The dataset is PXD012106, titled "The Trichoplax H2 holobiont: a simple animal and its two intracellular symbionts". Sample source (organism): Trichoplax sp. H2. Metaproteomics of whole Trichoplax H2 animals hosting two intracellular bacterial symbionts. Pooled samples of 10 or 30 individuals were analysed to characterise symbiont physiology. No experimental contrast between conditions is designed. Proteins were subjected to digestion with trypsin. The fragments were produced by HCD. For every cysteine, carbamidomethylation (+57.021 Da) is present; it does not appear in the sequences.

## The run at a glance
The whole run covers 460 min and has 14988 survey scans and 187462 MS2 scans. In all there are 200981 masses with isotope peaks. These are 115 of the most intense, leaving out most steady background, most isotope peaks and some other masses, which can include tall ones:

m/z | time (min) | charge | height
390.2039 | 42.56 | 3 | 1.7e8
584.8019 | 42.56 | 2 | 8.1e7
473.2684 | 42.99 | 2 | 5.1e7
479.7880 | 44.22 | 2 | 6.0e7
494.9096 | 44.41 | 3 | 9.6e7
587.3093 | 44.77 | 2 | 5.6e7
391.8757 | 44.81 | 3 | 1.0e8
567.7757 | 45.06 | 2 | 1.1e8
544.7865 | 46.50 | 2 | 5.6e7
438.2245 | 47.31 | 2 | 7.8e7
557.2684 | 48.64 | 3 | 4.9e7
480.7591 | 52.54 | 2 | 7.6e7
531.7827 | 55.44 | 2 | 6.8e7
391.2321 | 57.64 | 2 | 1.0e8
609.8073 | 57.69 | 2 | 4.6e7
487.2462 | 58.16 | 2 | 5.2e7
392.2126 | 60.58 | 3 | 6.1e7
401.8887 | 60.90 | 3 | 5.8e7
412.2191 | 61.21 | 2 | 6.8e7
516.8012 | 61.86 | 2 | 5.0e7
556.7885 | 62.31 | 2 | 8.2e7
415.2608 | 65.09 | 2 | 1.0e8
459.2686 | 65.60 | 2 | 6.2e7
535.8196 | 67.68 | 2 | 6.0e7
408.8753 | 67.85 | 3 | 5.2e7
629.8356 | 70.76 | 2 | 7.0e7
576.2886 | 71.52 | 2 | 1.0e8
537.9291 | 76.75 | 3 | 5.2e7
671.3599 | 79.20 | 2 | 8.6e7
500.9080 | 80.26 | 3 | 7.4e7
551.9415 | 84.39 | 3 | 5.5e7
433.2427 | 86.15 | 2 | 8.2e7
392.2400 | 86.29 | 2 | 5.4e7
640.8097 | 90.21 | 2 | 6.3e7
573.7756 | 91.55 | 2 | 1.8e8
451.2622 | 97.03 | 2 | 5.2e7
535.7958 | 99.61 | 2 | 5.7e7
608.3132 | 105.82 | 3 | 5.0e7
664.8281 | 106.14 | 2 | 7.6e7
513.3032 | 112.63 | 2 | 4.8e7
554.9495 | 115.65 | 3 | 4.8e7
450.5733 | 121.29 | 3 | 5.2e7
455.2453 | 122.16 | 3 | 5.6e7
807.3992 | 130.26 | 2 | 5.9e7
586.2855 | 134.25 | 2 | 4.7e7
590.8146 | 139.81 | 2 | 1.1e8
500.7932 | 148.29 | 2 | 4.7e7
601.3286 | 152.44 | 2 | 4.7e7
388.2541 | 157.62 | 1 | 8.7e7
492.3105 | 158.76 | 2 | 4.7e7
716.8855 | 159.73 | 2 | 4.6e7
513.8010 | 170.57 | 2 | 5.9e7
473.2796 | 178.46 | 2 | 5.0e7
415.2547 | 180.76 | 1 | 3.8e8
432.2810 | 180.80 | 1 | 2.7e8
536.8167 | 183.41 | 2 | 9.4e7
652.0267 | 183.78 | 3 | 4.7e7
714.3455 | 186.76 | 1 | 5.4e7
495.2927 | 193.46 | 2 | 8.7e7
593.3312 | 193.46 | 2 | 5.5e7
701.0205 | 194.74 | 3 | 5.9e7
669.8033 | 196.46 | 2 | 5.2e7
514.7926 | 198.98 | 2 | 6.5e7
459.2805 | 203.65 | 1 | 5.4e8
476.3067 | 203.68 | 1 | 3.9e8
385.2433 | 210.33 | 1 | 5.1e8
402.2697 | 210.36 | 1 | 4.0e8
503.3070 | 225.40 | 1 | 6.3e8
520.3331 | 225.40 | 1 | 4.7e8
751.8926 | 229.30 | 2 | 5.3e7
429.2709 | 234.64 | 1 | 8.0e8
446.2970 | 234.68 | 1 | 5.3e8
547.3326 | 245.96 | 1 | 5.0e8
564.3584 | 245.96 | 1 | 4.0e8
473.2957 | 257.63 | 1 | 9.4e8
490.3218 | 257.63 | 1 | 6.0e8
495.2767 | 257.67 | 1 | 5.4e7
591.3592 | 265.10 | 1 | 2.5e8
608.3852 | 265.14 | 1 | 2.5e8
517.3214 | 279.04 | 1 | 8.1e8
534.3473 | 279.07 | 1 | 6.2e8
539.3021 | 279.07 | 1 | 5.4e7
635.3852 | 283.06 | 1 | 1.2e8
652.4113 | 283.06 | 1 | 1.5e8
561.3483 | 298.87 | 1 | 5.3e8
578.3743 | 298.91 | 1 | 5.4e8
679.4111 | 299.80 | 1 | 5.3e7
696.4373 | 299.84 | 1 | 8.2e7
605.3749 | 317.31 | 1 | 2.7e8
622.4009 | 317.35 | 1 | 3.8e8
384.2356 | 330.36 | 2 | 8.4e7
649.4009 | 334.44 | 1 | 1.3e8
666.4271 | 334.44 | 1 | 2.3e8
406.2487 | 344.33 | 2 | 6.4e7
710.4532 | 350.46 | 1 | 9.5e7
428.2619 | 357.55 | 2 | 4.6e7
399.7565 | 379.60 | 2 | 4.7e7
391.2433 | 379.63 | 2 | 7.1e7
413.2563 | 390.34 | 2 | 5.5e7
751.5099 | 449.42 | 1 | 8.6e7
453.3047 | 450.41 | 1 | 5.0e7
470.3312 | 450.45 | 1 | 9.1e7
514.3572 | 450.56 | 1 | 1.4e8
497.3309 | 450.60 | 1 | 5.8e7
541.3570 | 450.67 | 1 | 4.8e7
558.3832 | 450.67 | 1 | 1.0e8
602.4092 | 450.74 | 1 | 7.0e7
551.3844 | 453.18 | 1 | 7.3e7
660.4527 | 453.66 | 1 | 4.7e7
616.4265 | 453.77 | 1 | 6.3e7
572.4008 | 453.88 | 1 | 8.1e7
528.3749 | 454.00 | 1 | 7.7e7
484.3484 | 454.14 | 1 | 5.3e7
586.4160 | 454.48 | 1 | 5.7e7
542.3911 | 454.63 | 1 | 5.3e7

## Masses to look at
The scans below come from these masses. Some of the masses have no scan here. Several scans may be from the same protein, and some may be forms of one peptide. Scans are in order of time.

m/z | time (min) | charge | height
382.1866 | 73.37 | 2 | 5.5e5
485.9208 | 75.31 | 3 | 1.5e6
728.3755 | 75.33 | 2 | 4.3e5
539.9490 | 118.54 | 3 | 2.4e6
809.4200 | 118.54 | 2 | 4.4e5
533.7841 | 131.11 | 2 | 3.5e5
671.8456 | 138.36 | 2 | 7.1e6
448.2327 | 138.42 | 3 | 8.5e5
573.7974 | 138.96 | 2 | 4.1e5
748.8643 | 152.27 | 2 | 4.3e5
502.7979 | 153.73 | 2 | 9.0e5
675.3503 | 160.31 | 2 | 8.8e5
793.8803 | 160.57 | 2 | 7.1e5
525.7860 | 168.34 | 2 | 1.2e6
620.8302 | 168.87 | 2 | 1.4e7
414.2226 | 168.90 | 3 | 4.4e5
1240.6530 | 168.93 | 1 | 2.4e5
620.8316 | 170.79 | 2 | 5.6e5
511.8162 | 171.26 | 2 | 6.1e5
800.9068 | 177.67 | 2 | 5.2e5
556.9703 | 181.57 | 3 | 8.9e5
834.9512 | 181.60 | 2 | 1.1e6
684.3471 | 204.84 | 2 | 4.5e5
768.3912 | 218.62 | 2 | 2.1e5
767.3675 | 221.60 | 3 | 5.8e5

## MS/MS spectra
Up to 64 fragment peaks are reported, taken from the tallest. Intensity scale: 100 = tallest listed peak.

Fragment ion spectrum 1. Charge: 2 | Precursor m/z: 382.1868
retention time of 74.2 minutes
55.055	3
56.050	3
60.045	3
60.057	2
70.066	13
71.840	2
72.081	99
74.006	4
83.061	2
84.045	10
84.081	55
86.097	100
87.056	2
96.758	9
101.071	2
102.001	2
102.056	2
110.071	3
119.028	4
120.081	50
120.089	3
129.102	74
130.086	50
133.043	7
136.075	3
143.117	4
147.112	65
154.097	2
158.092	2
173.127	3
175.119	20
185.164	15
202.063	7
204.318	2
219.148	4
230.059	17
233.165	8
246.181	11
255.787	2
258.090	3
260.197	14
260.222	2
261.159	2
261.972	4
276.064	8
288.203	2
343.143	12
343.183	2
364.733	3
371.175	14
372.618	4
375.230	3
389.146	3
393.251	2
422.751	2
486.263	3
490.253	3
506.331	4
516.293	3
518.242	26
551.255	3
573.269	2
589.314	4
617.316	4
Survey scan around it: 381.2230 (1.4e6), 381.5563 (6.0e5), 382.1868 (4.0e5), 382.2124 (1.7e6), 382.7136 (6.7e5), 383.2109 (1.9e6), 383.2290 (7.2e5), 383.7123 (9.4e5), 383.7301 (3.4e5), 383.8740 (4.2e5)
First choice: none found

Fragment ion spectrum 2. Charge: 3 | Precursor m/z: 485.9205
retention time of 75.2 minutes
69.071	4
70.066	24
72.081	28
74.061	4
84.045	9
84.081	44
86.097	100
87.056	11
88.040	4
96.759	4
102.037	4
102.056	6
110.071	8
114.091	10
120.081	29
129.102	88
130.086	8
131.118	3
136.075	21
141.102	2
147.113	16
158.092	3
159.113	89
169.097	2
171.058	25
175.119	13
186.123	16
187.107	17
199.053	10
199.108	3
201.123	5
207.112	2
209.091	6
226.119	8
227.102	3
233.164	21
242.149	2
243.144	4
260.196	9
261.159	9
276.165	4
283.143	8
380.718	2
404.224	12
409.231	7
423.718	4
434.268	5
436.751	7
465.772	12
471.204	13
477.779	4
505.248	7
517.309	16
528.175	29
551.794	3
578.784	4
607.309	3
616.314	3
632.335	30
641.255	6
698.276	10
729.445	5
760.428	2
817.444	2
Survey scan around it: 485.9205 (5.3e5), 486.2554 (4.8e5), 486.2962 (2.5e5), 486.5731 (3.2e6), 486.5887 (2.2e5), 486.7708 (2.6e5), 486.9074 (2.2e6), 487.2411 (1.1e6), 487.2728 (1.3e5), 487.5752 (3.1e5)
First choice: SVIFYANKEQEK (90%)
From: peptide-methionine (S)-S-oxide reductase (TRIADDRAFT_53202, B3RNK9, Trichoplax adhaerens)
Assigned peaks: y1 (147.113) | y1++ (74.061) | y7++ (423.718) | y8++ (505.248) | y9++ (578.784) | b2 (187.107) | y1-H2O (129.102) | y1-NH3 (130.086) | b2-H2O (169.097) | a2 (159.113) | immonium V (72.081) | immonium E-H2O (84.045) | immonium K-NH3 (84.081) | immonium L/I (86.097) | immonium N (87.056) | immonium E (102.056) | immonium F (120.081) | immonium Y (136.075)

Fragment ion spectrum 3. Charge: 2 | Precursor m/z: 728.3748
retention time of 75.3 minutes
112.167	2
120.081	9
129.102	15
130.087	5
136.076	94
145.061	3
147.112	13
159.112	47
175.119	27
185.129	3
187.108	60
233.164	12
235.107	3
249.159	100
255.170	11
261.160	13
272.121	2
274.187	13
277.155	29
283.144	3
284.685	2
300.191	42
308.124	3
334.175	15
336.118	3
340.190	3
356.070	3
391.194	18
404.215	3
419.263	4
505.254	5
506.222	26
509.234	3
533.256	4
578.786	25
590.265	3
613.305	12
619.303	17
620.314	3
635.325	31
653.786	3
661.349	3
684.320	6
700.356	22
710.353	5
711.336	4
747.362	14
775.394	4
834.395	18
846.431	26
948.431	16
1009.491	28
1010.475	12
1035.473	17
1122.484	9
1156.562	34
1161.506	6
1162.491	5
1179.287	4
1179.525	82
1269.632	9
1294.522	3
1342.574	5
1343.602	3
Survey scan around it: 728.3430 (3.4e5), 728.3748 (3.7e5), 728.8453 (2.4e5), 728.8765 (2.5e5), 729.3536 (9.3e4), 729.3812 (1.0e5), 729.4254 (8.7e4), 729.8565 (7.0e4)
Same neutral mass as scan 2, in a different charge state and at about the same time. The peaks in common include that scan's b2, y1, y8++ and y9++.
First choice: SVIFYANKEQEK (99%)
From: peptide-methionine (S)-S-oxide reductase (TRIADDRAFT_53202, B3RNK9, Trichoplax adhaerens)
Assigned peaks: y1 (147.112) | y3 (404.215) | y4 (533.256) | y5 (661.349) | y6 (775.394) | y7 (846.431) | y8 (1009.491) | y8++ (505.254) | y9 (1156.562) | y9++ (578.786) | y10 (1269.632) | y10++ (635.325) | b2 (187.108) | b3 (300.191) | y1-H2O (129.102) | y1-NH3 (130.087) | a2 (159.112) | int. IF-CO (233.164) | int. YA (235.107) | int. IF (261.160) | immonium F (120.081) | immonium Y (136.076)

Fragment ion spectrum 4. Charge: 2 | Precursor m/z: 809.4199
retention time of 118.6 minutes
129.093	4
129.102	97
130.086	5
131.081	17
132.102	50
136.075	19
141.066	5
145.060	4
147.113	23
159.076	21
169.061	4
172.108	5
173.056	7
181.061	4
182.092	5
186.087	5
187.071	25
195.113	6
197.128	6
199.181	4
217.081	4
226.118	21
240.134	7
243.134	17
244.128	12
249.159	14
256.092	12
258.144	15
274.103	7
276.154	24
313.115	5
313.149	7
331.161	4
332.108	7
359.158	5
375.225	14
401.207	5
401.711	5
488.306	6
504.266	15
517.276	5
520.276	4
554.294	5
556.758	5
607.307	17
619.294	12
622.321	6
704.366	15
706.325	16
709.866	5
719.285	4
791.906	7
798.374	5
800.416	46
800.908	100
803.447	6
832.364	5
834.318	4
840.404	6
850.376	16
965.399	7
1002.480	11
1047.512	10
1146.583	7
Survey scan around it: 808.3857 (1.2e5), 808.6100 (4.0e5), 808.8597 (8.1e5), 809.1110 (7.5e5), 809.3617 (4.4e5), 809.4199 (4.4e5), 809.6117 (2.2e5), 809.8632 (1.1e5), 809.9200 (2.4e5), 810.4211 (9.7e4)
First choice: QAGSKVEDVSELVEK (99%)
From: Electron transfer flavoprotein subunit beta (TRIADDRAFT_37485, B3RU85, Trichoplax adhaerens)
Assigned peaks: y1 (147.113) | y2 (276.154) | y3 (375.225) | y4 (488.306) | y7 (803.447) | y9 (1047.512) | y10 (1146.583) | y13++ (709.866) | y1-H2O (129.102) | y1-NH3 (130.086) | y2-H2O (258.144) | b2-H2O (182.092) | b6-NH3 (554.294) | b11-H2O++ (556.758) | a2 (172.108) | precursor-H2O++ (800.416) | precursor-NH3++ (800.908)

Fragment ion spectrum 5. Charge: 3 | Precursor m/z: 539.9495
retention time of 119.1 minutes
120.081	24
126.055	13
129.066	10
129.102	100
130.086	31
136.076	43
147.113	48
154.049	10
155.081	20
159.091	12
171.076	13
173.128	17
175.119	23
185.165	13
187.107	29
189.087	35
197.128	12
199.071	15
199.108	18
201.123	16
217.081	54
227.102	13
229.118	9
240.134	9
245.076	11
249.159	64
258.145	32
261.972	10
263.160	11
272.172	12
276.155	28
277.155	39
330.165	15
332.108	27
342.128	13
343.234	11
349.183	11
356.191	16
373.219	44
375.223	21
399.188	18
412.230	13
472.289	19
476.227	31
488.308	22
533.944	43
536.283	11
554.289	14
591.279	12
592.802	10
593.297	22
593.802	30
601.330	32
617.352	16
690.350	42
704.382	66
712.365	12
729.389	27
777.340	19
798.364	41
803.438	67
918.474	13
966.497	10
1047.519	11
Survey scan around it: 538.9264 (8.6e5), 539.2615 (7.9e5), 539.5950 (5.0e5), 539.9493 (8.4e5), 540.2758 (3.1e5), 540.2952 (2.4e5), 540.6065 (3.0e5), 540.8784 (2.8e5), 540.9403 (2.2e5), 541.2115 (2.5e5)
The same neutral mass as scan 4, at another charge. Recurring here: scan 4's y1, y2, y3, y4 and y9.
First choice: QAGSKVEDVSELVEK (99%)
From: Electron transfer flavoprotein subunit beta (TRIADDRAFT_37485, B3RU85, Trichoplax adhaerens)
Assigned peaks: y1 (147.113) | y2 (276.155) | y3 (375.223) | y4 (488.308) | y5 (617.352) | y6 (704.382) | y8 (918.474) | y9 (1047.519) | y1-H2O (129.102) | y1-NH3 (130.086) | y2-H2O (258.145) | b6-NH3 (554.289) | b6-H2O++ (277.155) | b8-NH3 (798.364) | b8-H2O++ (399.188) | precursor-H2O+++ (533.944) | int. SEL (330.165)

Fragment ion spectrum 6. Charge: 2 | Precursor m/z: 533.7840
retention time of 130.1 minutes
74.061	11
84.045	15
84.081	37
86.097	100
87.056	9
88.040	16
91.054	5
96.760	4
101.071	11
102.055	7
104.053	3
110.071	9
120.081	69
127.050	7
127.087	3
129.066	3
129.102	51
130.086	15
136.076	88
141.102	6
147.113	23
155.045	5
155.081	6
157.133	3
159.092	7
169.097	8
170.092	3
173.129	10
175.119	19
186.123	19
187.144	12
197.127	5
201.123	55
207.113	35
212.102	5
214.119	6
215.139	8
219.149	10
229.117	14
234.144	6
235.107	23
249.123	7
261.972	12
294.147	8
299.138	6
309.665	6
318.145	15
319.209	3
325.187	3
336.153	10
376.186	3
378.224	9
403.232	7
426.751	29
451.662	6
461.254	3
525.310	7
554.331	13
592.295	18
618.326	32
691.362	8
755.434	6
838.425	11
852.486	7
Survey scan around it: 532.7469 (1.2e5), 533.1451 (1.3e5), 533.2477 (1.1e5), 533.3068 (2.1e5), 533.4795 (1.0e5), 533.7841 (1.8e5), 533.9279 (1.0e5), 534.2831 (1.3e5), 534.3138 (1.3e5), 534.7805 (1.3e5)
First choice: YATLPNIM[Oxidation]K (99%)
From: Electron transfer flavoprotein subunit beta (TRIADDRAFT_37485, B3RU85, Trichoplax adhaerens)
Assigned peaks: y1 (147.113) | y2 (294.147) | y5 (618.326) | y5++ (309.665) | b2 (235.107) | b3 (336.153) | y1-H2O (129.102) | y1-NH3 (130.086) | y5-CH4SO (554.331) | b3-H2O (318.145) | a2 (207.113) | int. LPN (325.187) | immonium T (74.061) | immonium K-NH3 (84.081) | immonium L/I (86.097) | immonium N (87.056) | immonium M (104.053) | immonium Y (136.076)

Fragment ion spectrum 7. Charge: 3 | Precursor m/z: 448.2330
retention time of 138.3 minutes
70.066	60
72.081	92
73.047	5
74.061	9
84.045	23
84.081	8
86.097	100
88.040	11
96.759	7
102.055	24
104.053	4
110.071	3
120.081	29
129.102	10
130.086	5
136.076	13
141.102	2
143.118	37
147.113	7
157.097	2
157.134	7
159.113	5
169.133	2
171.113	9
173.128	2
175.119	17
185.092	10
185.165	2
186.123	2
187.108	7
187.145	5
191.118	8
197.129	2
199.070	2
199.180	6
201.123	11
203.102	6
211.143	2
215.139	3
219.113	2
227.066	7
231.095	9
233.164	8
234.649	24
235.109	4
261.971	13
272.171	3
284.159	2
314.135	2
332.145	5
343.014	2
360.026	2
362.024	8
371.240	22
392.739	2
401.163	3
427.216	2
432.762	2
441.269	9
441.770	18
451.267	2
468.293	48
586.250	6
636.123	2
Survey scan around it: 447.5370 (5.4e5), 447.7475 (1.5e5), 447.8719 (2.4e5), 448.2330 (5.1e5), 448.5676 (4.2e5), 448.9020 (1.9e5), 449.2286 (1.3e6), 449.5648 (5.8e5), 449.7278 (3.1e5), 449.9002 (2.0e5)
First choice: TETLSVEDPPVR (90%)
From: Electron transfer flavoprotein subunit beta (TRIADDRAFT_37485, B3RU85, Trichoplax adhaerens)
Assigned peaks: y1 (175.119) | y3 (371.240) | y3++ (186.123) | y4 (468.293) | y4++ (234.649) | b2 (231.095) | b3 (332.145) | y4-NH3 (451.267) | b3-H2O (314.135) | b4-H2O (427.216) | a1 (74.061) | a2 (203.102) | int. SV-CO (159.113) | int. PV-CO (169.133) | int. LS-CO (173.128) | int. SV (187.108) | int. TL-CO (187.145) | int. PV (197.129) | int. LS (201.123) | int. TL (215.139) | immonium P (70.066) | immonium V (72.081) | immonium E-H2O (84.045) | immonium L/I (86.097) | immonium D (88.040) | immonium E (102.055)

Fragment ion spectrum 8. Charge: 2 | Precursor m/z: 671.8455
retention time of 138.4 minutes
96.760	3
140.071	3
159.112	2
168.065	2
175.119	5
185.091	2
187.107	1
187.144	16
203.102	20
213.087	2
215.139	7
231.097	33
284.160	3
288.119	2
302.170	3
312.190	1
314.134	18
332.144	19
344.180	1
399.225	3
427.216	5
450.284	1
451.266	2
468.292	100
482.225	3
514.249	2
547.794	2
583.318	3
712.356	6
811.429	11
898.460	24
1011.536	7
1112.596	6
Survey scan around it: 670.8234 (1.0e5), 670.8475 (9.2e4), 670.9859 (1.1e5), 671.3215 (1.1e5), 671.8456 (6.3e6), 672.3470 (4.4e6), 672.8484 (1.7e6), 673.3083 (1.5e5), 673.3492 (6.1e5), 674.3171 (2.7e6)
Same neutral mass as scan 7, in a different charge state and at about the same time. Recurring here: scan 7's b2, b3, y1 and y4.
First choice: TETLSVEDPPVR (99%)
From: Electron transfer flavoprotein subunit beta (TRIADDRAFT_37485, B3RU85, Trichoplax adhaerens)
Assigned peaks: y1 (175.119) | y4 (468.292) | y5 (583.318) | y6 (712.356) | y7 (811.429) | y8 (898.460) | y9 (1011.536) | y10 (1112.596) | b2 (231.097) | b3 (332.144) | y4-H2O (450.284) | y4-NH3 (451.266) | y10-H2O++ (547.794) | b2-H2O (213.087) | b3-H2O (314.134) | b4-H2O (427.216) | b5-H2O (514.249) | a2 (203.102) | int. SV-CO (159.112) | int. SV (187.107) | int. TL-CO (187.144) | int. TL (215.139) | int. TLS-H2O (284.160) | int. TLS (302.170) | int. ETL (344.180)

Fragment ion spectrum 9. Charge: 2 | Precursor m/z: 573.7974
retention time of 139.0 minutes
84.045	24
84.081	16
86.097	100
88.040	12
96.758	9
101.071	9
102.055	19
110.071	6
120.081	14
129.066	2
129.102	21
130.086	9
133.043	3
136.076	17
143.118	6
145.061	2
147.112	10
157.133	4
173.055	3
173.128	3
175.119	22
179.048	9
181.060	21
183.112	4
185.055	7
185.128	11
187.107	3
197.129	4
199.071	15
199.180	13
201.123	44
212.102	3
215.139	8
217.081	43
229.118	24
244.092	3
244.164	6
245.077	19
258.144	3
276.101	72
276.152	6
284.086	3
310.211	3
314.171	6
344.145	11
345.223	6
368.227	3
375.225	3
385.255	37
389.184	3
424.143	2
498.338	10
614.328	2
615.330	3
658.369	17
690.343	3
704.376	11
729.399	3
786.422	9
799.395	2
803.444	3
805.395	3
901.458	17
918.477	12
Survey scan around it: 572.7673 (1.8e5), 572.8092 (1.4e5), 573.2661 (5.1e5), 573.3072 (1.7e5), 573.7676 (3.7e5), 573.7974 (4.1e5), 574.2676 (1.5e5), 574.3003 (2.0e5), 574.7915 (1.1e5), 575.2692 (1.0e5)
Relative to scan 4, the neutral mass is about 471.24 Da lighter. Shared peaks include scan 4's y1, y2, y3 and y7.
First choice: VEDVSELVEK (99%)
From: Electron transfer flavoprotein subunit beta (TRIADDRAFT_37485, B3RU85, Trichoplax adhaerens)
Assigned peaks: y1 (147.112) | y2 (276.152) | y3 (375.225) | y6 (704.376) | y7 (803.444) | y8 (918.477) | b2 (229.118) | b3 (344.145) | y1-H2O (129.102) | y1-NH3 (130.086) | y2-H2O (258.144) | y7-NH3 (786.422) | y8-NH3 (901.458) | a2 (201.123) | immonium E-H2O (84.045) | immonium K-NH3 (84.081) | immonium L/I (86.097) | immonium D (88.040) | immonium E (102.055)

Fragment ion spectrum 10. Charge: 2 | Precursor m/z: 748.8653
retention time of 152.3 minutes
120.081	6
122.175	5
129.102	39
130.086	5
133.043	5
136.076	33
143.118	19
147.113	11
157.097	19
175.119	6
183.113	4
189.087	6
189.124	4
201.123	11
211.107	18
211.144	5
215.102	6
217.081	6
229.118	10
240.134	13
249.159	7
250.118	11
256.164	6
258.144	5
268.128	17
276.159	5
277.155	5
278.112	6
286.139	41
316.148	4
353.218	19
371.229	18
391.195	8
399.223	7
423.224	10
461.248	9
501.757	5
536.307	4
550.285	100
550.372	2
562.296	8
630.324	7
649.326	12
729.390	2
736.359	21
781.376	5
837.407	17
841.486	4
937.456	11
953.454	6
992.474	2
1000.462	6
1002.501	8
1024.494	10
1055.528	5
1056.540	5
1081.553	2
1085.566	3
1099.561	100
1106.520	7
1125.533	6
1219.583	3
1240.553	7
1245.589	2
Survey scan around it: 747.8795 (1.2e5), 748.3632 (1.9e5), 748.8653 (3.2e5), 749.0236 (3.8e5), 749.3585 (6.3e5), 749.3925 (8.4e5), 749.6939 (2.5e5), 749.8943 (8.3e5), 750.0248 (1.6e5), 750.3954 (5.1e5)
First choice: NYINTNFPAASER (90%)
From: Carboxylic ester hydrolase (TRIADDRAFT_1914, B3SCD3, Trichoplax adhaerens)
Assigned peaks: y1 (175.119) | y9 (992.474) | b2 (278.112) | b3 (391.195) | b10 (1106.520) | a2 (250.118) | immonium F (120.081) | immonium Y (136.076)
Probable second peptide in the scan: KLLQMAGVEDCYTSSTGQTR, charge 3, m/z 749.02; its peaks: y4 (461.248) | y6 (649.326) | y7 (736.359) | y8 (837.407) | y9 (1000.462) | b10 (1085.566) | b11 (1245.589)

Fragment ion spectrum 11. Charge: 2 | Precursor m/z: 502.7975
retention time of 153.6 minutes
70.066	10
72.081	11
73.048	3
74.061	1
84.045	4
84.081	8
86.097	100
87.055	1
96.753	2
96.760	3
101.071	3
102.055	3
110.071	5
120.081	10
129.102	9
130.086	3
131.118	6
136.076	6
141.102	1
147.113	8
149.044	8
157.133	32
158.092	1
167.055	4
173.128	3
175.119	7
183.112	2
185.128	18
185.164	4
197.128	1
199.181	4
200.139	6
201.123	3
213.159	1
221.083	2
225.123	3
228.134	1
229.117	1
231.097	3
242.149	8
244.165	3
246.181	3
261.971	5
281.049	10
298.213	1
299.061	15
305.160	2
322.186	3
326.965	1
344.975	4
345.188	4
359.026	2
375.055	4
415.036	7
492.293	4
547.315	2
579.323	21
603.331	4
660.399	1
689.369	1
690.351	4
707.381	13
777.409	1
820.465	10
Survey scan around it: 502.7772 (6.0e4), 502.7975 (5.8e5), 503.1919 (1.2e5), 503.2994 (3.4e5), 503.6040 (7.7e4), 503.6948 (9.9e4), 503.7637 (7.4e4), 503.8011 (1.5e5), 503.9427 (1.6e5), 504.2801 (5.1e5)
First choice: AIIQSAVFR (99%)
From: Carboxylic ester hydrolase (TRIADDRAFT_1914, B3SCD3, Trichoplax adhaerens)
Assigned peaks: y1 (175.119) | y2 (322.186) | y4 (492.293) | y5 (579.323) | y6 (707.381) | y7 (820.465) | b2 (185.128) | b3 (298.213) | y1-NH3 (158.092) | y2-NH3 (305.160) | y6-H2O (689.369) | y6-NH3 (690.351) | y6-H2O++ (345.188) | a2 (157.133) | int. IQ (242.149) | immonium V (72.081) | immonium Q-NH3 (84.045) | immonium L/I (86.097) | immonium Q (101.071) | immonium F (120.081)

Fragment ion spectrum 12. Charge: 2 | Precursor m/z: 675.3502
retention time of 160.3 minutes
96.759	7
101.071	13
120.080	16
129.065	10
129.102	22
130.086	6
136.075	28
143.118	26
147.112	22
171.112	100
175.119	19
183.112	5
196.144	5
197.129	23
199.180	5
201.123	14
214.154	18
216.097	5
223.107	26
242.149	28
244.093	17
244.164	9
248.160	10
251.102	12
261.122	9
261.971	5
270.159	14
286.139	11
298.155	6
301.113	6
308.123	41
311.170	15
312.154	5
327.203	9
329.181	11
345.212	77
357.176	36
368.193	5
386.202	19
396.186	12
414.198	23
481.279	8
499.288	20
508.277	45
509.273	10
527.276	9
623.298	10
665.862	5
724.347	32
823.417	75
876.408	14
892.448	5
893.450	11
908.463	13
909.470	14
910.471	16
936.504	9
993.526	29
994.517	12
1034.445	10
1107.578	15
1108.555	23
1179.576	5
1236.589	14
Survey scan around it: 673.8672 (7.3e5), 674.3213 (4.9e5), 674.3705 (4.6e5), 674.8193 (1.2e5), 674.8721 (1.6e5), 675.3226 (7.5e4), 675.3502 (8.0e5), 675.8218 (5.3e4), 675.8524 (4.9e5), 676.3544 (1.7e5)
First choice: LGADGIVTDYPTK (99%)
From: GP-PDE domain-containing protein (TRIADDRAFT_59178, B3S532, Trichoplax adhaerens)
Assigned peaks: y1 (147.112) | y2 (248.160) | y3 (345.212) | y4 (508.277) | y5 (623.298) | y6 (724.347) | y7 (823.417) | y8 (936.504) | y9 (993.526) | y10 (1108.555) | y11 (1179.576) | y12 (1236.589) | b2 (171.112) | b3 (242.149) | b4 (357.176) | b5 (414.198) | b6 (527.276) | y1-H2O (129.102) | y1-NH3 (130.086) | y3-H2O (327.203) | b5-H2O (396.186) | b6-H2O (509.273) | a2 (143.118) | a3 (214.154) | a4 (329.181) | a5 (386.202) | a6 (499.288) | int. GA-CO (101.071) | int. GA (129.065) | int. VT-H2O (183.112) | int. VT (201.123) | int. GAD (244.093) | int. YP (261.122) | int. DGI (286.139) | int. GADG (301.113) | immonium Y (136.075)

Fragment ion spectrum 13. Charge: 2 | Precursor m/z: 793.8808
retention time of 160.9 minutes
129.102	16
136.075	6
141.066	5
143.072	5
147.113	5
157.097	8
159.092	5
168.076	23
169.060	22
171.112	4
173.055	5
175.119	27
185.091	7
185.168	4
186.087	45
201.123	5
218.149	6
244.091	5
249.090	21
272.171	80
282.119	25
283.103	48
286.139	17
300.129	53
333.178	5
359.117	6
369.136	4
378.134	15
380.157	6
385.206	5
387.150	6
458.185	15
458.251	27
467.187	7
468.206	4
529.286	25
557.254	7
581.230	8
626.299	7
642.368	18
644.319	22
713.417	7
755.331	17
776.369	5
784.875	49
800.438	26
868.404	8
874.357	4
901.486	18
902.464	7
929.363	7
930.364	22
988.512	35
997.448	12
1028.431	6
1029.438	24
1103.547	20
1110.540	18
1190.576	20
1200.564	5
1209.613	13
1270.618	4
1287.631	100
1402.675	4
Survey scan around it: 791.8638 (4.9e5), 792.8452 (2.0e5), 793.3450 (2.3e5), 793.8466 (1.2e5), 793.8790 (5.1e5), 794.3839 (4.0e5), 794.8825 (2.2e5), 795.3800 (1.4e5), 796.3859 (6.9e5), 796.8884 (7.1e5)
First choice: QGNPSDSTSALAWPR (99%)
From: Carboxylic ester hydrolase (TRIADDRAFT_1914, B3SCD3, Trichoplax adhaerens)
Assigned peaks: y1 (175.119) | y2 (272.171) | y3 (458.251) | y4 (529.286) | y5 (642.368) | y7 (800.438) | y8 (901.486) | y9 (988.512) | y10 (1103.547) | y11 (1190.576) | y12 (1287.631) | y12++ (644.319) | b2 (186.087) | b3 (300.129) | b9 (874.357) | b2-H2O (168.076) | b2-NH3 (169.060) | b3-H2O (282.119) | b3-NH3 (283.103) | b4-NH3 (380.157) | b5-NH3 (467.187) | b6-H2O (581.230) | precursor-H2O++ (784.875) | int. PS-CO (157.097) | int. PS (185.091) | int. PSDS (387.150) | immonium W (159.092)

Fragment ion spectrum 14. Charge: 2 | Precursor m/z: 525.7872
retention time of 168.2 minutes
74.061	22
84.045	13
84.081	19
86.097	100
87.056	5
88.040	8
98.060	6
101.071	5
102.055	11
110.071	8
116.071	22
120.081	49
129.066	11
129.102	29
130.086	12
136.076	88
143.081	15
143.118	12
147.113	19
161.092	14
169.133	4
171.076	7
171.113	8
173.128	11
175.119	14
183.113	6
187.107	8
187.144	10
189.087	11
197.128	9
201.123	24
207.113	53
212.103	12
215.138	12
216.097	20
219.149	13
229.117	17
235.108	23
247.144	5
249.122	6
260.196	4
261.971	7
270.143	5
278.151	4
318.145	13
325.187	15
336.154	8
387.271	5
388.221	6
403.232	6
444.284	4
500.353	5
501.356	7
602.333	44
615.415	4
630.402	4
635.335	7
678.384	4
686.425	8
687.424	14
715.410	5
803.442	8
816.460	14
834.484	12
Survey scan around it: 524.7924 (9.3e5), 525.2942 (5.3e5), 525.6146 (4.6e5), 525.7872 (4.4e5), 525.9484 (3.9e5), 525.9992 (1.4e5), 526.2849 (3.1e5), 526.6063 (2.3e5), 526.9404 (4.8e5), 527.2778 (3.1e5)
Against scan 6, the neutral mass is about 15.99 Da lighter. Recurring here: that scan's b2, b3 and y1. Moved by the same mass: that scan's y2 to 278.151, y5 to 602.333.
First choice: YATLPNIMK (99%)
From: Electron transfer flavoprotein subunit beta (TRIADDRAFT_37485, B3RU85, Trichoplax adhaerens)
Assigned peaks: y1 (147.113) | y2 (278.151) | y5 (602.333) | y6 (715.410) | y7 (816.460) | b2 (235.108) | b3 (336.154) | y1-H2O (129.102) | y1-NH3 (130.086) | b3-H2O (318.145) | a2 (207.113) | int. TL-CO (187.144) | int. TL-H2O (197.128) | int. PN (212.103) | int. TL (215.138) | int. LPN (325.187) | immonium T (74.061) | immonium K-NH3 (84.081) | immonium L/I (86.097) | immonium N (87.056) | immonium Y (136.076)

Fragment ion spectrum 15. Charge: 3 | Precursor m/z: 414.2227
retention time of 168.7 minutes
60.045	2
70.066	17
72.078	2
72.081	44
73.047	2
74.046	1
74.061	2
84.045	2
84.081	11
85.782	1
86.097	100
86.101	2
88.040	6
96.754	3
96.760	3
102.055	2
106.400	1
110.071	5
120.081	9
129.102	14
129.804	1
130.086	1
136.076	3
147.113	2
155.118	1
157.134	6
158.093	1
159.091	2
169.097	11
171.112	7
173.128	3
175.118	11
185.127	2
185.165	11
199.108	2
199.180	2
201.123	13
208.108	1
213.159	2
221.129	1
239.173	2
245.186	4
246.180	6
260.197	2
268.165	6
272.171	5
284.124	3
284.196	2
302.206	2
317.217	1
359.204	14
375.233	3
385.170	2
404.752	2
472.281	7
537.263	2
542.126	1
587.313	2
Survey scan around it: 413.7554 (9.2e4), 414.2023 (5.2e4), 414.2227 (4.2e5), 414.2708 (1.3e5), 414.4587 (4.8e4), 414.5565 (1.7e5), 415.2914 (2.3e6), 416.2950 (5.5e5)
First choice: TPADLGVDISPR (99%)
From: Electron transfer flavoprotein subunit beta (TRIADDRAFT_37485, B3RU85, Trichoplax adhaerens)
Assigned peaks: y1 (175.118) | y2 (272.171) | y3 (359.204) | y4 (472.281) | y5 (587.313) | b2 (199.108) | b4 (385.170) | y1-NH3 (158.093) | b6-H2O (537.263) | a1 (74.061) | a2 (171.112) | int. PA (169.097) | int. IS-CO (173.128) | int. IS (201.123) | int. PAD (284.124) | immonium S (60.045) | immonium P (70.066) | immonium V (72.081) | immonium L/I (86.097) | immonium D (88.040)

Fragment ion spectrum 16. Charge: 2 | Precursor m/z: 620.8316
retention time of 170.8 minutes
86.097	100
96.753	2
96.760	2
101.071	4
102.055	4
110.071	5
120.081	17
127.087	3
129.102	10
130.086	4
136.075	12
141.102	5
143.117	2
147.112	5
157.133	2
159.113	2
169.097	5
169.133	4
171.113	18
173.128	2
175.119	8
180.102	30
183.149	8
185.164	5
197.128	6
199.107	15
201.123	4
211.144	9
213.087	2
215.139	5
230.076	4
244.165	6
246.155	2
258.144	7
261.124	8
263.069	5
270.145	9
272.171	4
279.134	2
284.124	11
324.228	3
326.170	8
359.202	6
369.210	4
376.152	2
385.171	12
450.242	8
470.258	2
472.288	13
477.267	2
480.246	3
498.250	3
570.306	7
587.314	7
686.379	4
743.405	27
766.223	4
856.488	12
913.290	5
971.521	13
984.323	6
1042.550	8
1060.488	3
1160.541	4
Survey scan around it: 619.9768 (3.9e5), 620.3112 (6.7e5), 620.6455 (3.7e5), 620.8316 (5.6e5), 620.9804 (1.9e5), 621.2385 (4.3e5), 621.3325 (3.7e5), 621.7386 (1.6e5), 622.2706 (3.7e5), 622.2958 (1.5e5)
The same neutral mass as scan 15, in a different charge state, but 2 min later. The peaks in common include that scan's b2, b4, y1, y2, y3, y4 and y5.
First choice: TPADLGVDISPR (99%)
From: Electron transfer flavoprotein subunit beta (TRIADDRAFT_37485, B3RU85, Trichoplax adhaerens)
Assigned peaks: y1 (175.119) | y2 (272.171) | y3 (359.202) | y4 (472.288) | y5 (587.314) | y6 (686.379) | y7 (743.405) | y8 (856.488) | y9 (971.521) | y10 (1042.550) | y11++ (570.306) | b2 (199.107) | b3 (270.145) | b4 (385.171) | b5 (498.250) | b5-H2O (480.246) | a2 (171.113) | a5 (470.258) | int. PA-CO (141.102) | int. PA (169.097) | int. IS-CO (173.128) | int. IS (201.123) | int. PAD (284.124) | immonium L/I (86.097)

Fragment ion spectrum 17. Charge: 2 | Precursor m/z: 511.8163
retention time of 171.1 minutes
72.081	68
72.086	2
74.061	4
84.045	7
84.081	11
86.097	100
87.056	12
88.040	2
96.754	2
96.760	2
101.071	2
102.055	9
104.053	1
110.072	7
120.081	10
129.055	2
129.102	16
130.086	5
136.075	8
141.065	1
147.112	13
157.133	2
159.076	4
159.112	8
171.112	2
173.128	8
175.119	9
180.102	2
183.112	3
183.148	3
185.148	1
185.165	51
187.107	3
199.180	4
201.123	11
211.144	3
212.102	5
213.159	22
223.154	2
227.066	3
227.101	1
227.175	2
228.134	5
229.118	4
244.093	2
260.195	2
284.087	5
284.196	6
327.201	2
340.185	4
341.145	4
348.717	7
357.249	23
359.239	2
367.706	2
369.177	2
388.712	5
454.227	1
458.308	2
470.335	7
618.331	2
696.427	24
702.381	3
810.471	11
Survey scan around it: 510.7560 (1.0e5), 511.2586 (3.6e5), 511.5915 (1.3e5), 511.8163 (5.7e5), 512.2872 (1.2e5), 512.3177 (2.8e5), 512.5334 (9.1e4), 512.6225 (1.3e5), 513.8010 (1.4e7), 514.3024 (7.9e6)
First choice: VLNPELPIK (99%)
From: GP-PDE domain-containing protein (TRIADDRAFT_59178, B3S532, Trichoplax adhaerens)
Assigned peaks: y1 (147.112) | y2 (260.195) | y3 (357.249) | y4 (470.335) | y6 (696.427) | y6++ (348.717) | y7 (810.471) | b2 (213.159) | b3 (327.201) | y1-H2O (129.102) | y1-NH3 (130.086) | a2 (185.165) | int. LP-CO (183.148) | int. LP (211.144) | int. NP (212.102) | int. PE (227.101) | int. LN (228.134) | int. PEL (340.185) | int. NPE (341.145) | int. LNPE (454.227) | immonium V (72.081) | immonium E-H2O (84.045) | immonium K-NH3 (84.081) | immonium L/I (86.097) | immonium N (87.056) | immonium E (102.055)

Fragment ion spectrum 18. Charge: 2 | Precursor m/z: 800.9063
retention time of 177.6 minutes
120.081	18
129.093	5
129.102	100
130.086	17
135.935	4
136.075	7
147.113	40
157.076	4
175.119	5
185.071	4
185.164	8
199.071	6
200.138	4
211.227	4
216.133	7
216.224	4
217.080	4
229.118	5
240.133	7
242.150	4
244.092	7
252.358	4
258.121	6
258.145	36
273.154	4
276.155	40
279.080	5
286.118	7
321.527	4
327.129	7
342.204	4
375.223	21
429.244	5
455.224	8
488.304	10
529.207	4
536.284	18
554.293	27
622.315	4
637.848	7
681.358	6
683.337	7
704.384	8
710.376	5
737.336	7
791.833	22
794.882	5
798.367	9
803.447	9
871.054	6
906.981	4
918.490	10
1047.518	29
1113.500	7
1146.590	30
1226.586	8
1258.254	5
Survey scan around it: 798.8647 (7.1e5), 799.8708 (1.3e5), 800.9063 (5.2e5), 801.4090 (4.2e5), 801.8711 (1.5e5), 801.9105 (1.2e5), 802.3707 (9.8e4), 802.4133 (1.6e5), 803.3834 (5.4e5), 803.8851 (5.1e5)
Relative to scan 4, the neutral mass is about 17.03 Da lighter. Recurring here: scan 4's y1, y2, y3, y4, y7, y9 and y10.
First choice: [Gln->pyro-Glu]-QAGSKVEDVSELVEK (99%)
From: Electron transfer flavoprotein subunit beta (TRIADDRAFT_37485, B3RU85, Trichoplax adhaerens)
Assigned peaks: y1 (147.113) | y2 (276.155) | y3 (375.223) | y4 (488.304) | y6 (704.384) | y7 (803.447) | y8 (918.490) | y9 (1047.518) | y10 (1146.590) | y11++ (637.848) | y12++ (681.358) | b4 (327.129) | b5 (455.224) | b6 (554.293) | b7 (683.337) | b8 (798.367) | b11 (1113.500) | b12 (1226.586) | y1-H2O (129.102) | y1-NH3 (130.086) | y2-H2O (258.145) | b6-H2O (536.284) | int. SE-H2O (199.071) | int. SK (216.133) | int. SE (217.080) | int. VE (229.118) | int. GSK (273.154) | int. ELV (342.204)

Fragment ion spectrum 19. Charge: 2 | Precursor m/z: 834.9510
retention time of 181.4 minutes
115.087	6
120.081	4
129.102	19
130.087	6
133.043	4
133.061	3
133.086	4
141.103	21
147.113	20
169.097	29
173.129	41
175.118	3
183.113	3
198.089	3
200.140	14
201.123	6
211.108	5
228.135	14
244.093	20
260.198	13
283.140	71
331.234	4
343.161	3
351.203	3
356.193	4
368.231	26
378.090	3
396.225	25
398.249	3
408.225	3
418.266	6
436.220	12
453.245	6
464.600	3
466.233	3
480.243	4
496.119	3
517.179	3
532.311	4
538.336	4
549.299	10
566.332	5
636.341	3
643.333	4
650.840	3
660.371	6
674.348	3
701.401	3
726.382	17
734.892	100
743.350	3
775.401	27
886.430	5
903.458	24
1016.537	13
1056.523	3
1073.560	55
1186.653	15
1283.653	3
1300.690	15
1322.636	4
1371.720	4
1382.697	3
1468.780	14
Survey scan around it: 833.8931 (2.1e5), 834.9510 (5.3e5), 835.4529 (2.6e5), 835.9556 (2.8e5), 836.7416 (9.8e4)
First choice: SIPANLGLQDQNSALK (99%)
From: Carboxylic ester hydrolase (TRIADDRAFT_1914, B3SCD3, Trichoplax adhaerens)
Assigned peaks: y1 (147.113) | y2 (260.198) | y3 (331.234) | y4 (418.266) | y5 (532.311) | y6 (660.371) | y7 (775.401) | y8 (903.458) | y9 (1016.537) | y10 (1073.560) | y11 (1186.653) | y12 (1300.690) | y12++ (650.840) | y13 (1371.720) | y14 (1468.780) | y14++ (734.892) | b2 (201.123) | y1-H2O (129.102) | y1-NH3 (130.087) | y8-NH3 (886.430) | y10-NH3 (1056.523) | y12-NH3 (1283.653) | y14-NH3++ (726.382) | b2-H2O (183.113) | b4-H2O (351.203) | b5-NH3 (466.233) | b7-NH3 (636.341) | a2 (173.129) | int. PA-CO (141.103) | int. PA (169.097) | int. NL-CO (200.140) | int. NL (228.135) | int. QD (244.093) | int. PAN (283.140) | int. ANLG (356.193) | int. IPAN (396.225) | int. PANLG (453.245) | int. PANLGL (566.332)

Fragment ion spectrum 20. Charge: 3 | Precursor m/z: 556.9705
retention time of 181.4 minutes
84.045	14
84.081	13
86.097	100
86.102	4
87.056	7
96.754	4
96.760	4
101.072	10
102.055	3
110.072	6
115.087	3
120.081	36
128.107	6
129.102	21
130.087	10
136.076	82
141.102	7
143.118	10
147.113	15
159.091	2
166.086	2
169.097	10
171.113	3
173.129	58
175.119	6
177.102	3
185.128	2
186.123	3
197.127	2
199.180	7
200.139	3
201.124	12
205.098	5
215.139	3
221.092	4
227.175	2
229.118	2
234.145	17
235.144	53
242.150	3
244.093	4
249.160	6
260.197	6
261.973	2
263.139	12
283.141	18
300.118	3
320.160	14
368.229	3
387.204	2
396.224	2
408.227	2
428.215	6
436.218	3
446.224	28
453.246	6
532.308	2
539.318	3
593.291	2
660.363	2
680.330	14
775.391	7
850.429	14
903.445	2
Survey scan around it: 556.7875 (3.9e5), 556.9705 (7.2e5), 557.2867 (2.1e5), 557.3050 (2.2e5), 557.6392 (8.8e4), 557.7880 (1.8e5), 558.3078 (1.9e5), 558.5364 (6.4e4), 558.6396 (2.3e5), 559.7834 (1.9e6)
Same neutral mass as scan 19, at another charge and at about the same time. The peaks in common include that scan's b2, y1, y2, y5, y6, y7 and y8.
First choice: SIPANLGLQDQNSALK (90%)
From: Carboxylic ester hydrolase (TRIADDRAFT_1914, B3SCD3, Trichoplax adhaerens)
Assigned peaks: y1 (147.113) | y2 (260.197) | y5 (532.308) | y6 (660.363) | y7 (775.391) | y8 (903.445) | b2 (201.124) | y1-H2O (129.102) | y1-NH3 (130.087) | a2 (173.129) | int. PAN (283.141) | int. IPAN (396.224) | int. PANLG (453.246) | immonium Q-NH3 (84.045) | immonium K-NH3 (84.081) | immonium L/I (86.097) | immonium N (87.056) | immonium Q (101.072)
Probable second peptide in the scan: VYGISFPDSK, charge 2, m/z 556.79; its peaks: y2 (234.145) | b2 (263.139) | b3 (320.160) | y4 (446.224) | y5 (593.291) | y8 (850.429)

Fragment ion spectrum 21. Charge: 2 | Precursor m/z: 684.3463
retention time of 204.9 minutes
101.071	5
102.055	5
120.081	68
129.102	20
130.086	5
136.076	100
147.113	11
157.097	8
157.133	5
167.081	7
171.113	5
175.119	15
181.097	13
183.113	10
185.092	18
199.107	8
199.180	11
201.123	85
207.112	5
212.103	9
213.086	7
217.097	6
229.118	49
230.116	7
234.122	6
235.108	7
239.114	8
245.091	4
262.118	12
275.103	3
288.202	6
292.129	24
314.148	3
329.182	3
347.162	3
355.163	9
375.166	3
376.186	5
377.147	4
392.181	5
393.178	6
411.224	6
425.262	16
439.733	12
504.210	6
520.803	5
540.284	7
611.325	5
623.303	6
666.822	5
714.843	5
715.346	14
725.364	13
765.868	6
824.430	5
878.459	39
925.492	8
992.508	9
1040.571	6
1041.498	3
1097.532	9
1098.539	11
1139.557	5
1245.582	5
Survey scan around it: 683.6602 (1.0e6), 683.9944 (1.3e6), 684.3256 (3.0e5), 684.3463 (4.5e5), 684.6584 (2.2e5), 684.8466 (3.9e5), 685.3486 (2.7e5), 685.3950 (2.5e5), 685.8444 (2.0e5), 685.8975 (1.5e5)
First choice: IDFNPEQITYK (99%)
From: peptide-methionine (S)-S-oxide reductase (TRIADDRAFT_53202, B3RNK9, Trichoplax adhaerens)
Assigned peaks: y1 (147.113) | y3 (411.224) | y7 (878.459) | y7++ (439.733) | y8 (992.508) | b2 (229.118) | b3 (376.186) | y1-H2O (129.102) | y1-NH3 (130.086) | a2 (201.123) | int. NP (212.103) | int. FN-CO (234.122) | int. FN (262.118) | int. PEQ (355.163) | int. DFN (377.147) | immonium Q (101.071) | immonium E (102.055) | immonium F (120.081) | immonium Y (136.076)
Probable second peptide in the scan: DLYQTPSFGDTVNADHIR, charge 3, m/z 683.66; its peaks: y1 (175.119) | y2 (288.202) | b3 (392.181) | y3 (425.262) | y4 (540.284) | y5 (611.325) | y6 (725.364) | y7 (824.430) | y10 (1097.532)

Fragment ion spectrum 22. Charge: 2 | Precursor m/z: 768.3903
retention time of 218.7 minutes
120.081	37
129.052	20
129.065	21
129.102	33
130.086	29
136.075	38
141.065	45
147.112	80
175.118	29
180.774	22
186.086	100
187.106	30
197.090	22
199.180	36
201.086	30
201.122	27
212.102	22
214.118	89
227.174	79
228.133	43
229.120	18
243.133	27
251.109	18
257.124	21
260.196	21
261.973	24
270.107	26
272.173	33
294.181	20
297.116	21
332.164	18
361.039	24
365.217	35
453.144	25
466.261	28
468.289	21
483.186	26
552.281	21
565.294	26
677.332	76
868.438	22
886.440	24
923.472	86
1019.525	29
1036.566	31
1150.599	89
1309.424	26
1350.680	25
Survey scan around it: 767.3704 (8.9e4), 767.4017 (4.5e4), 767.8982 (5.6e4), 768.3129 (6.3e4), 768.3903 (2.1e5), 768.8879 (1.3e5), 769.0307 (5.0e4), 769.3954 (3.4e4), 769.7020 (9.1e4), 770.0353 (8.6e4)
First choice: GGAAENLENTITAFK (99%)
From: GP-PDE domain-containing protein (TRIADDRAFT_59178, B3S532, Trichoplax adhaerens)
Assigned peaks: y1 (147.112) | y2 (294.181) | y3 (365.217) | y4 (466.261) | y8 (923.472) | y9 (1036.566) | y10 (1150.599) | y12 (1350.680) | b3 (186.086) | b4 (257.124) | y1-H2O (129.102) | y1-NH3 (130.086) | y9-NH3 (1019.525) | b6-NH3 (483.186) | immonium F (120.081)

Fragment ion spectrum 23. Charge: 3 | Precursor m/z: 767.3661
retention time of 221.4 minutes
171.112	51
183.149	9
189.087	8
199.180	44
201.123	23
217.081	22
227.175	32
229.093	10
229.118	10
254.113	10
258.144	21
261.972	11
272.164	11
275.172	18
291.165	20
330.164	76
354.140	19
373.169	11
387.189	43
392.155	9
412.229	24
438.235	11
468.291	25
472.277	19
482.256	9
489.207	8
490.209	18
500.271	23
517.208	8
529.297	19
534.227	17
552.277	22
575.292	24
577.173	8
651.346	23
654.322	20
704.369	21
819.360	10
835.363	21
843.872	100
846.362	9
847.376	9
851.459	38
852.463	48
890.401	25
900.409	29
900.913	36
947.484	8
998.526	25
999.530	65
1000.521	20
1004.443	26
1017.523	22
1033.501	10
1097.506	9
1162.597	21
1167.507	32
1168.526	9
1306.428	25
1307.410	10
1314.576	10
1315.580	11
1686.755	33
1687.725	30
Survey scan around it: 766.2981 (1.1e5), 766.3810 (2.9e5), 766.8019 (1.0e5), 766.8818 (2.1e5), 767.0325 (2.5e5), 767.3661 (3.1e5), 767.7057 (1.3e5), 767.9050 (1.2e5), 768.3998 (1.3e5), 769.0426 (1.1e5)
First choice: AVTDIIPSSTFYNAEDYHQK isolated at M+1 (99%)
From: peptide-methionine (S)-S-oxide reductase (TRIADDRAFT_53202, B3RNK9, Trichoplax adhaerens)
Assigned peaks: y2 (275.172) | y3 (412.229) | y4 (575.292) | y6 (819.360) | y7 (890.401) | y8 (1004.443) | y9 (1167.507) | y10 (1314.576) | y14 (1686.755) | y14++ (843.872) | y15++ (900.409) | b2 (171.112) | b3 (272.164) | b4 (387.189) | b5 (500.271) | y2-NH3 (258.144) | y14-NH3++ (835.363) | b5-H2O (482.256) | a5 (472.277) | int. TDI (330.164) | int. PSST (373.169) | y15++ iso1 (900.913) | y10 iso1 (1315.580)

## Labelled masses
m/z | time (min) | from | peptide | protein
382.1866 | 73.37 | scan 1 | no label | -
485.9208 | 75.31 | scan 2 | SVIFYANKEQEK | peptide-methionine (S)-S-oxide reductase (B3RNK9)
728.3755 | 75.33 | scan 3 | SVIFYANKEQEK | peptide-methionine (S)-S-oxide reductase (B3RNK9)
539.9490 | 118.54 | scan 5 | QAGSKVEDVSELVEK | Electron transfer flavoprotein subunit beta (B3RU85)
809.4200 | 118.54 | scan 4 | QAGSKVEDVSELVEK | Electron transfer flavoprotein subunit beta (B3RU85)
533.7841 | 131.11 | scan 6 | YATLPNIM[Oxidation]K | Electron transfer flavoprotein subunit beta (B3RU85)
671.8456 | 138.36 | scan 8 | TETLSVEDPPVR | Electron transfer flavoprotein subunit beta (B3RU85)
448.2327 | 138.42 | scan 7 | TETLSVEDPPVR | Electron transfer flavoprotein subunit beta (B3RU85)
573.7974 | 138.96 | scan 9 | VEDVSELVEK | Electron transfer flavoprotein subunit beta (B3RU85)
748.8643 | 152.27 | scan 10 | NYINTNFPAASER | Carboxylic ester hydrolase (B3SCD3)
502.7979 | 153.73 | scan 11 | AIIQSAVFR | Carboxylic ester hydrolase (B3SCD3)
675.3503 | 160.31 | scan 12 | LGADGIVTDYPTK | GP-PDE domain-containing protein (B3S532)
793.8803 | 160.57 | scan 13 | QGNPSDSTSALAWPR | Carboxylic ester hydrolase (B3SCD3)
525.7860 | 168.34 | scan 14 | YATLPNIMK | Electron transfer flavoprotein subunit beta (B3RU85)
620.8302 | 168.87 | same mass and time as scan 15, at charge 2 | TPADLGVDISPR | Electron transfer flavoprotein subunit beta (B3RU85)
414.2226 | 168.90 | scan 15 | TPADLGVDISPR | Electron transfer flavoprotein subunit beta (B3RU85)
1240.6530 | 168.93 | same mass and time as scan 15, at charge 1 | TPADLGVDISPR | Electron transfer flavoprotein subunit beta (B3RU85)
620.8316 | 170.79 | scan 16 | TPADLGVDISPR | Electron transfer flavoprotein subunit beta (B3RU85)
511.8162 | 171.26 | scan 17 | VLNPELPIK | GP-PDE domain-containing protein (B3S532)
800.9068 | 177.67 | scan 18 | [Gln->pyro-Glu]-QAGSKVEDVSELVEK | Electron transfer flavoprotein subunit beta (B3RU85)
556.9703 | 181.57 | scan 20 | SIPANLGLQDQNSALK | Carboxylic ester hydrolase (B3SCD3)
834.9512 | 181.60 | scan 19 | SIPANLGLQDQNSALK | Carboxylic ester hydrolase (B3SCD3)
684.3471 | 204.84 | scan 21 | IDFNPEQITYK | peptide-methionine (S)-S-oxide reductase (B3RNK9)
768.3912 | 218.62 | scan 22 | GGAAENLENTITAFK | GP-PDE domain-containing protein (B3S532)
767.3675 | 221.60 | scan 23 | AVTDIIPSSTFYNAEDYHQK isolated at M+1 | peptide-methionine (S)-S-oxide reductase (B3RNK9)

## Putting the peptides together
- Scans 2, 3, 21 and 23: 3 peptides of peptide-methionine (S)-S-oxide reductase (TRIADDRAFT_53202, B3RNK9, Trichoplax adhaerens). These scans cover residues 110-120, 148-159 and 175-194 of its 203 residues.
- Scans 4, 5, 6, 7, 8, 9, 14, 15, 16 and 18: 5 peptides of Electron transfer flavoprotein subunit beta (TRIADDRAFT_37485, B3RU85, Trichoplax adhaerens). These scans cover residues 191-199 and 209-247 of its 254 residues.
- Scans 10, 11, 13, 19 and 20: 4 peptides of Carboxylic ester hydrolase (TRIADDRAFT_1914, B3SCD3, Trichoplax adhaerens). These scans cover residues 169-184, 228-236, 358-370 and 486-500 of its 540 residues.
- Scans 12, 17 and 22: 3 peptides of GP-PDE domain-containing protein (TRIADDRAFT_59178, B3S532, Trichoplax adhaerens). These scans cover residues 42-56, 251-259 and 304-316 of its 327 residues.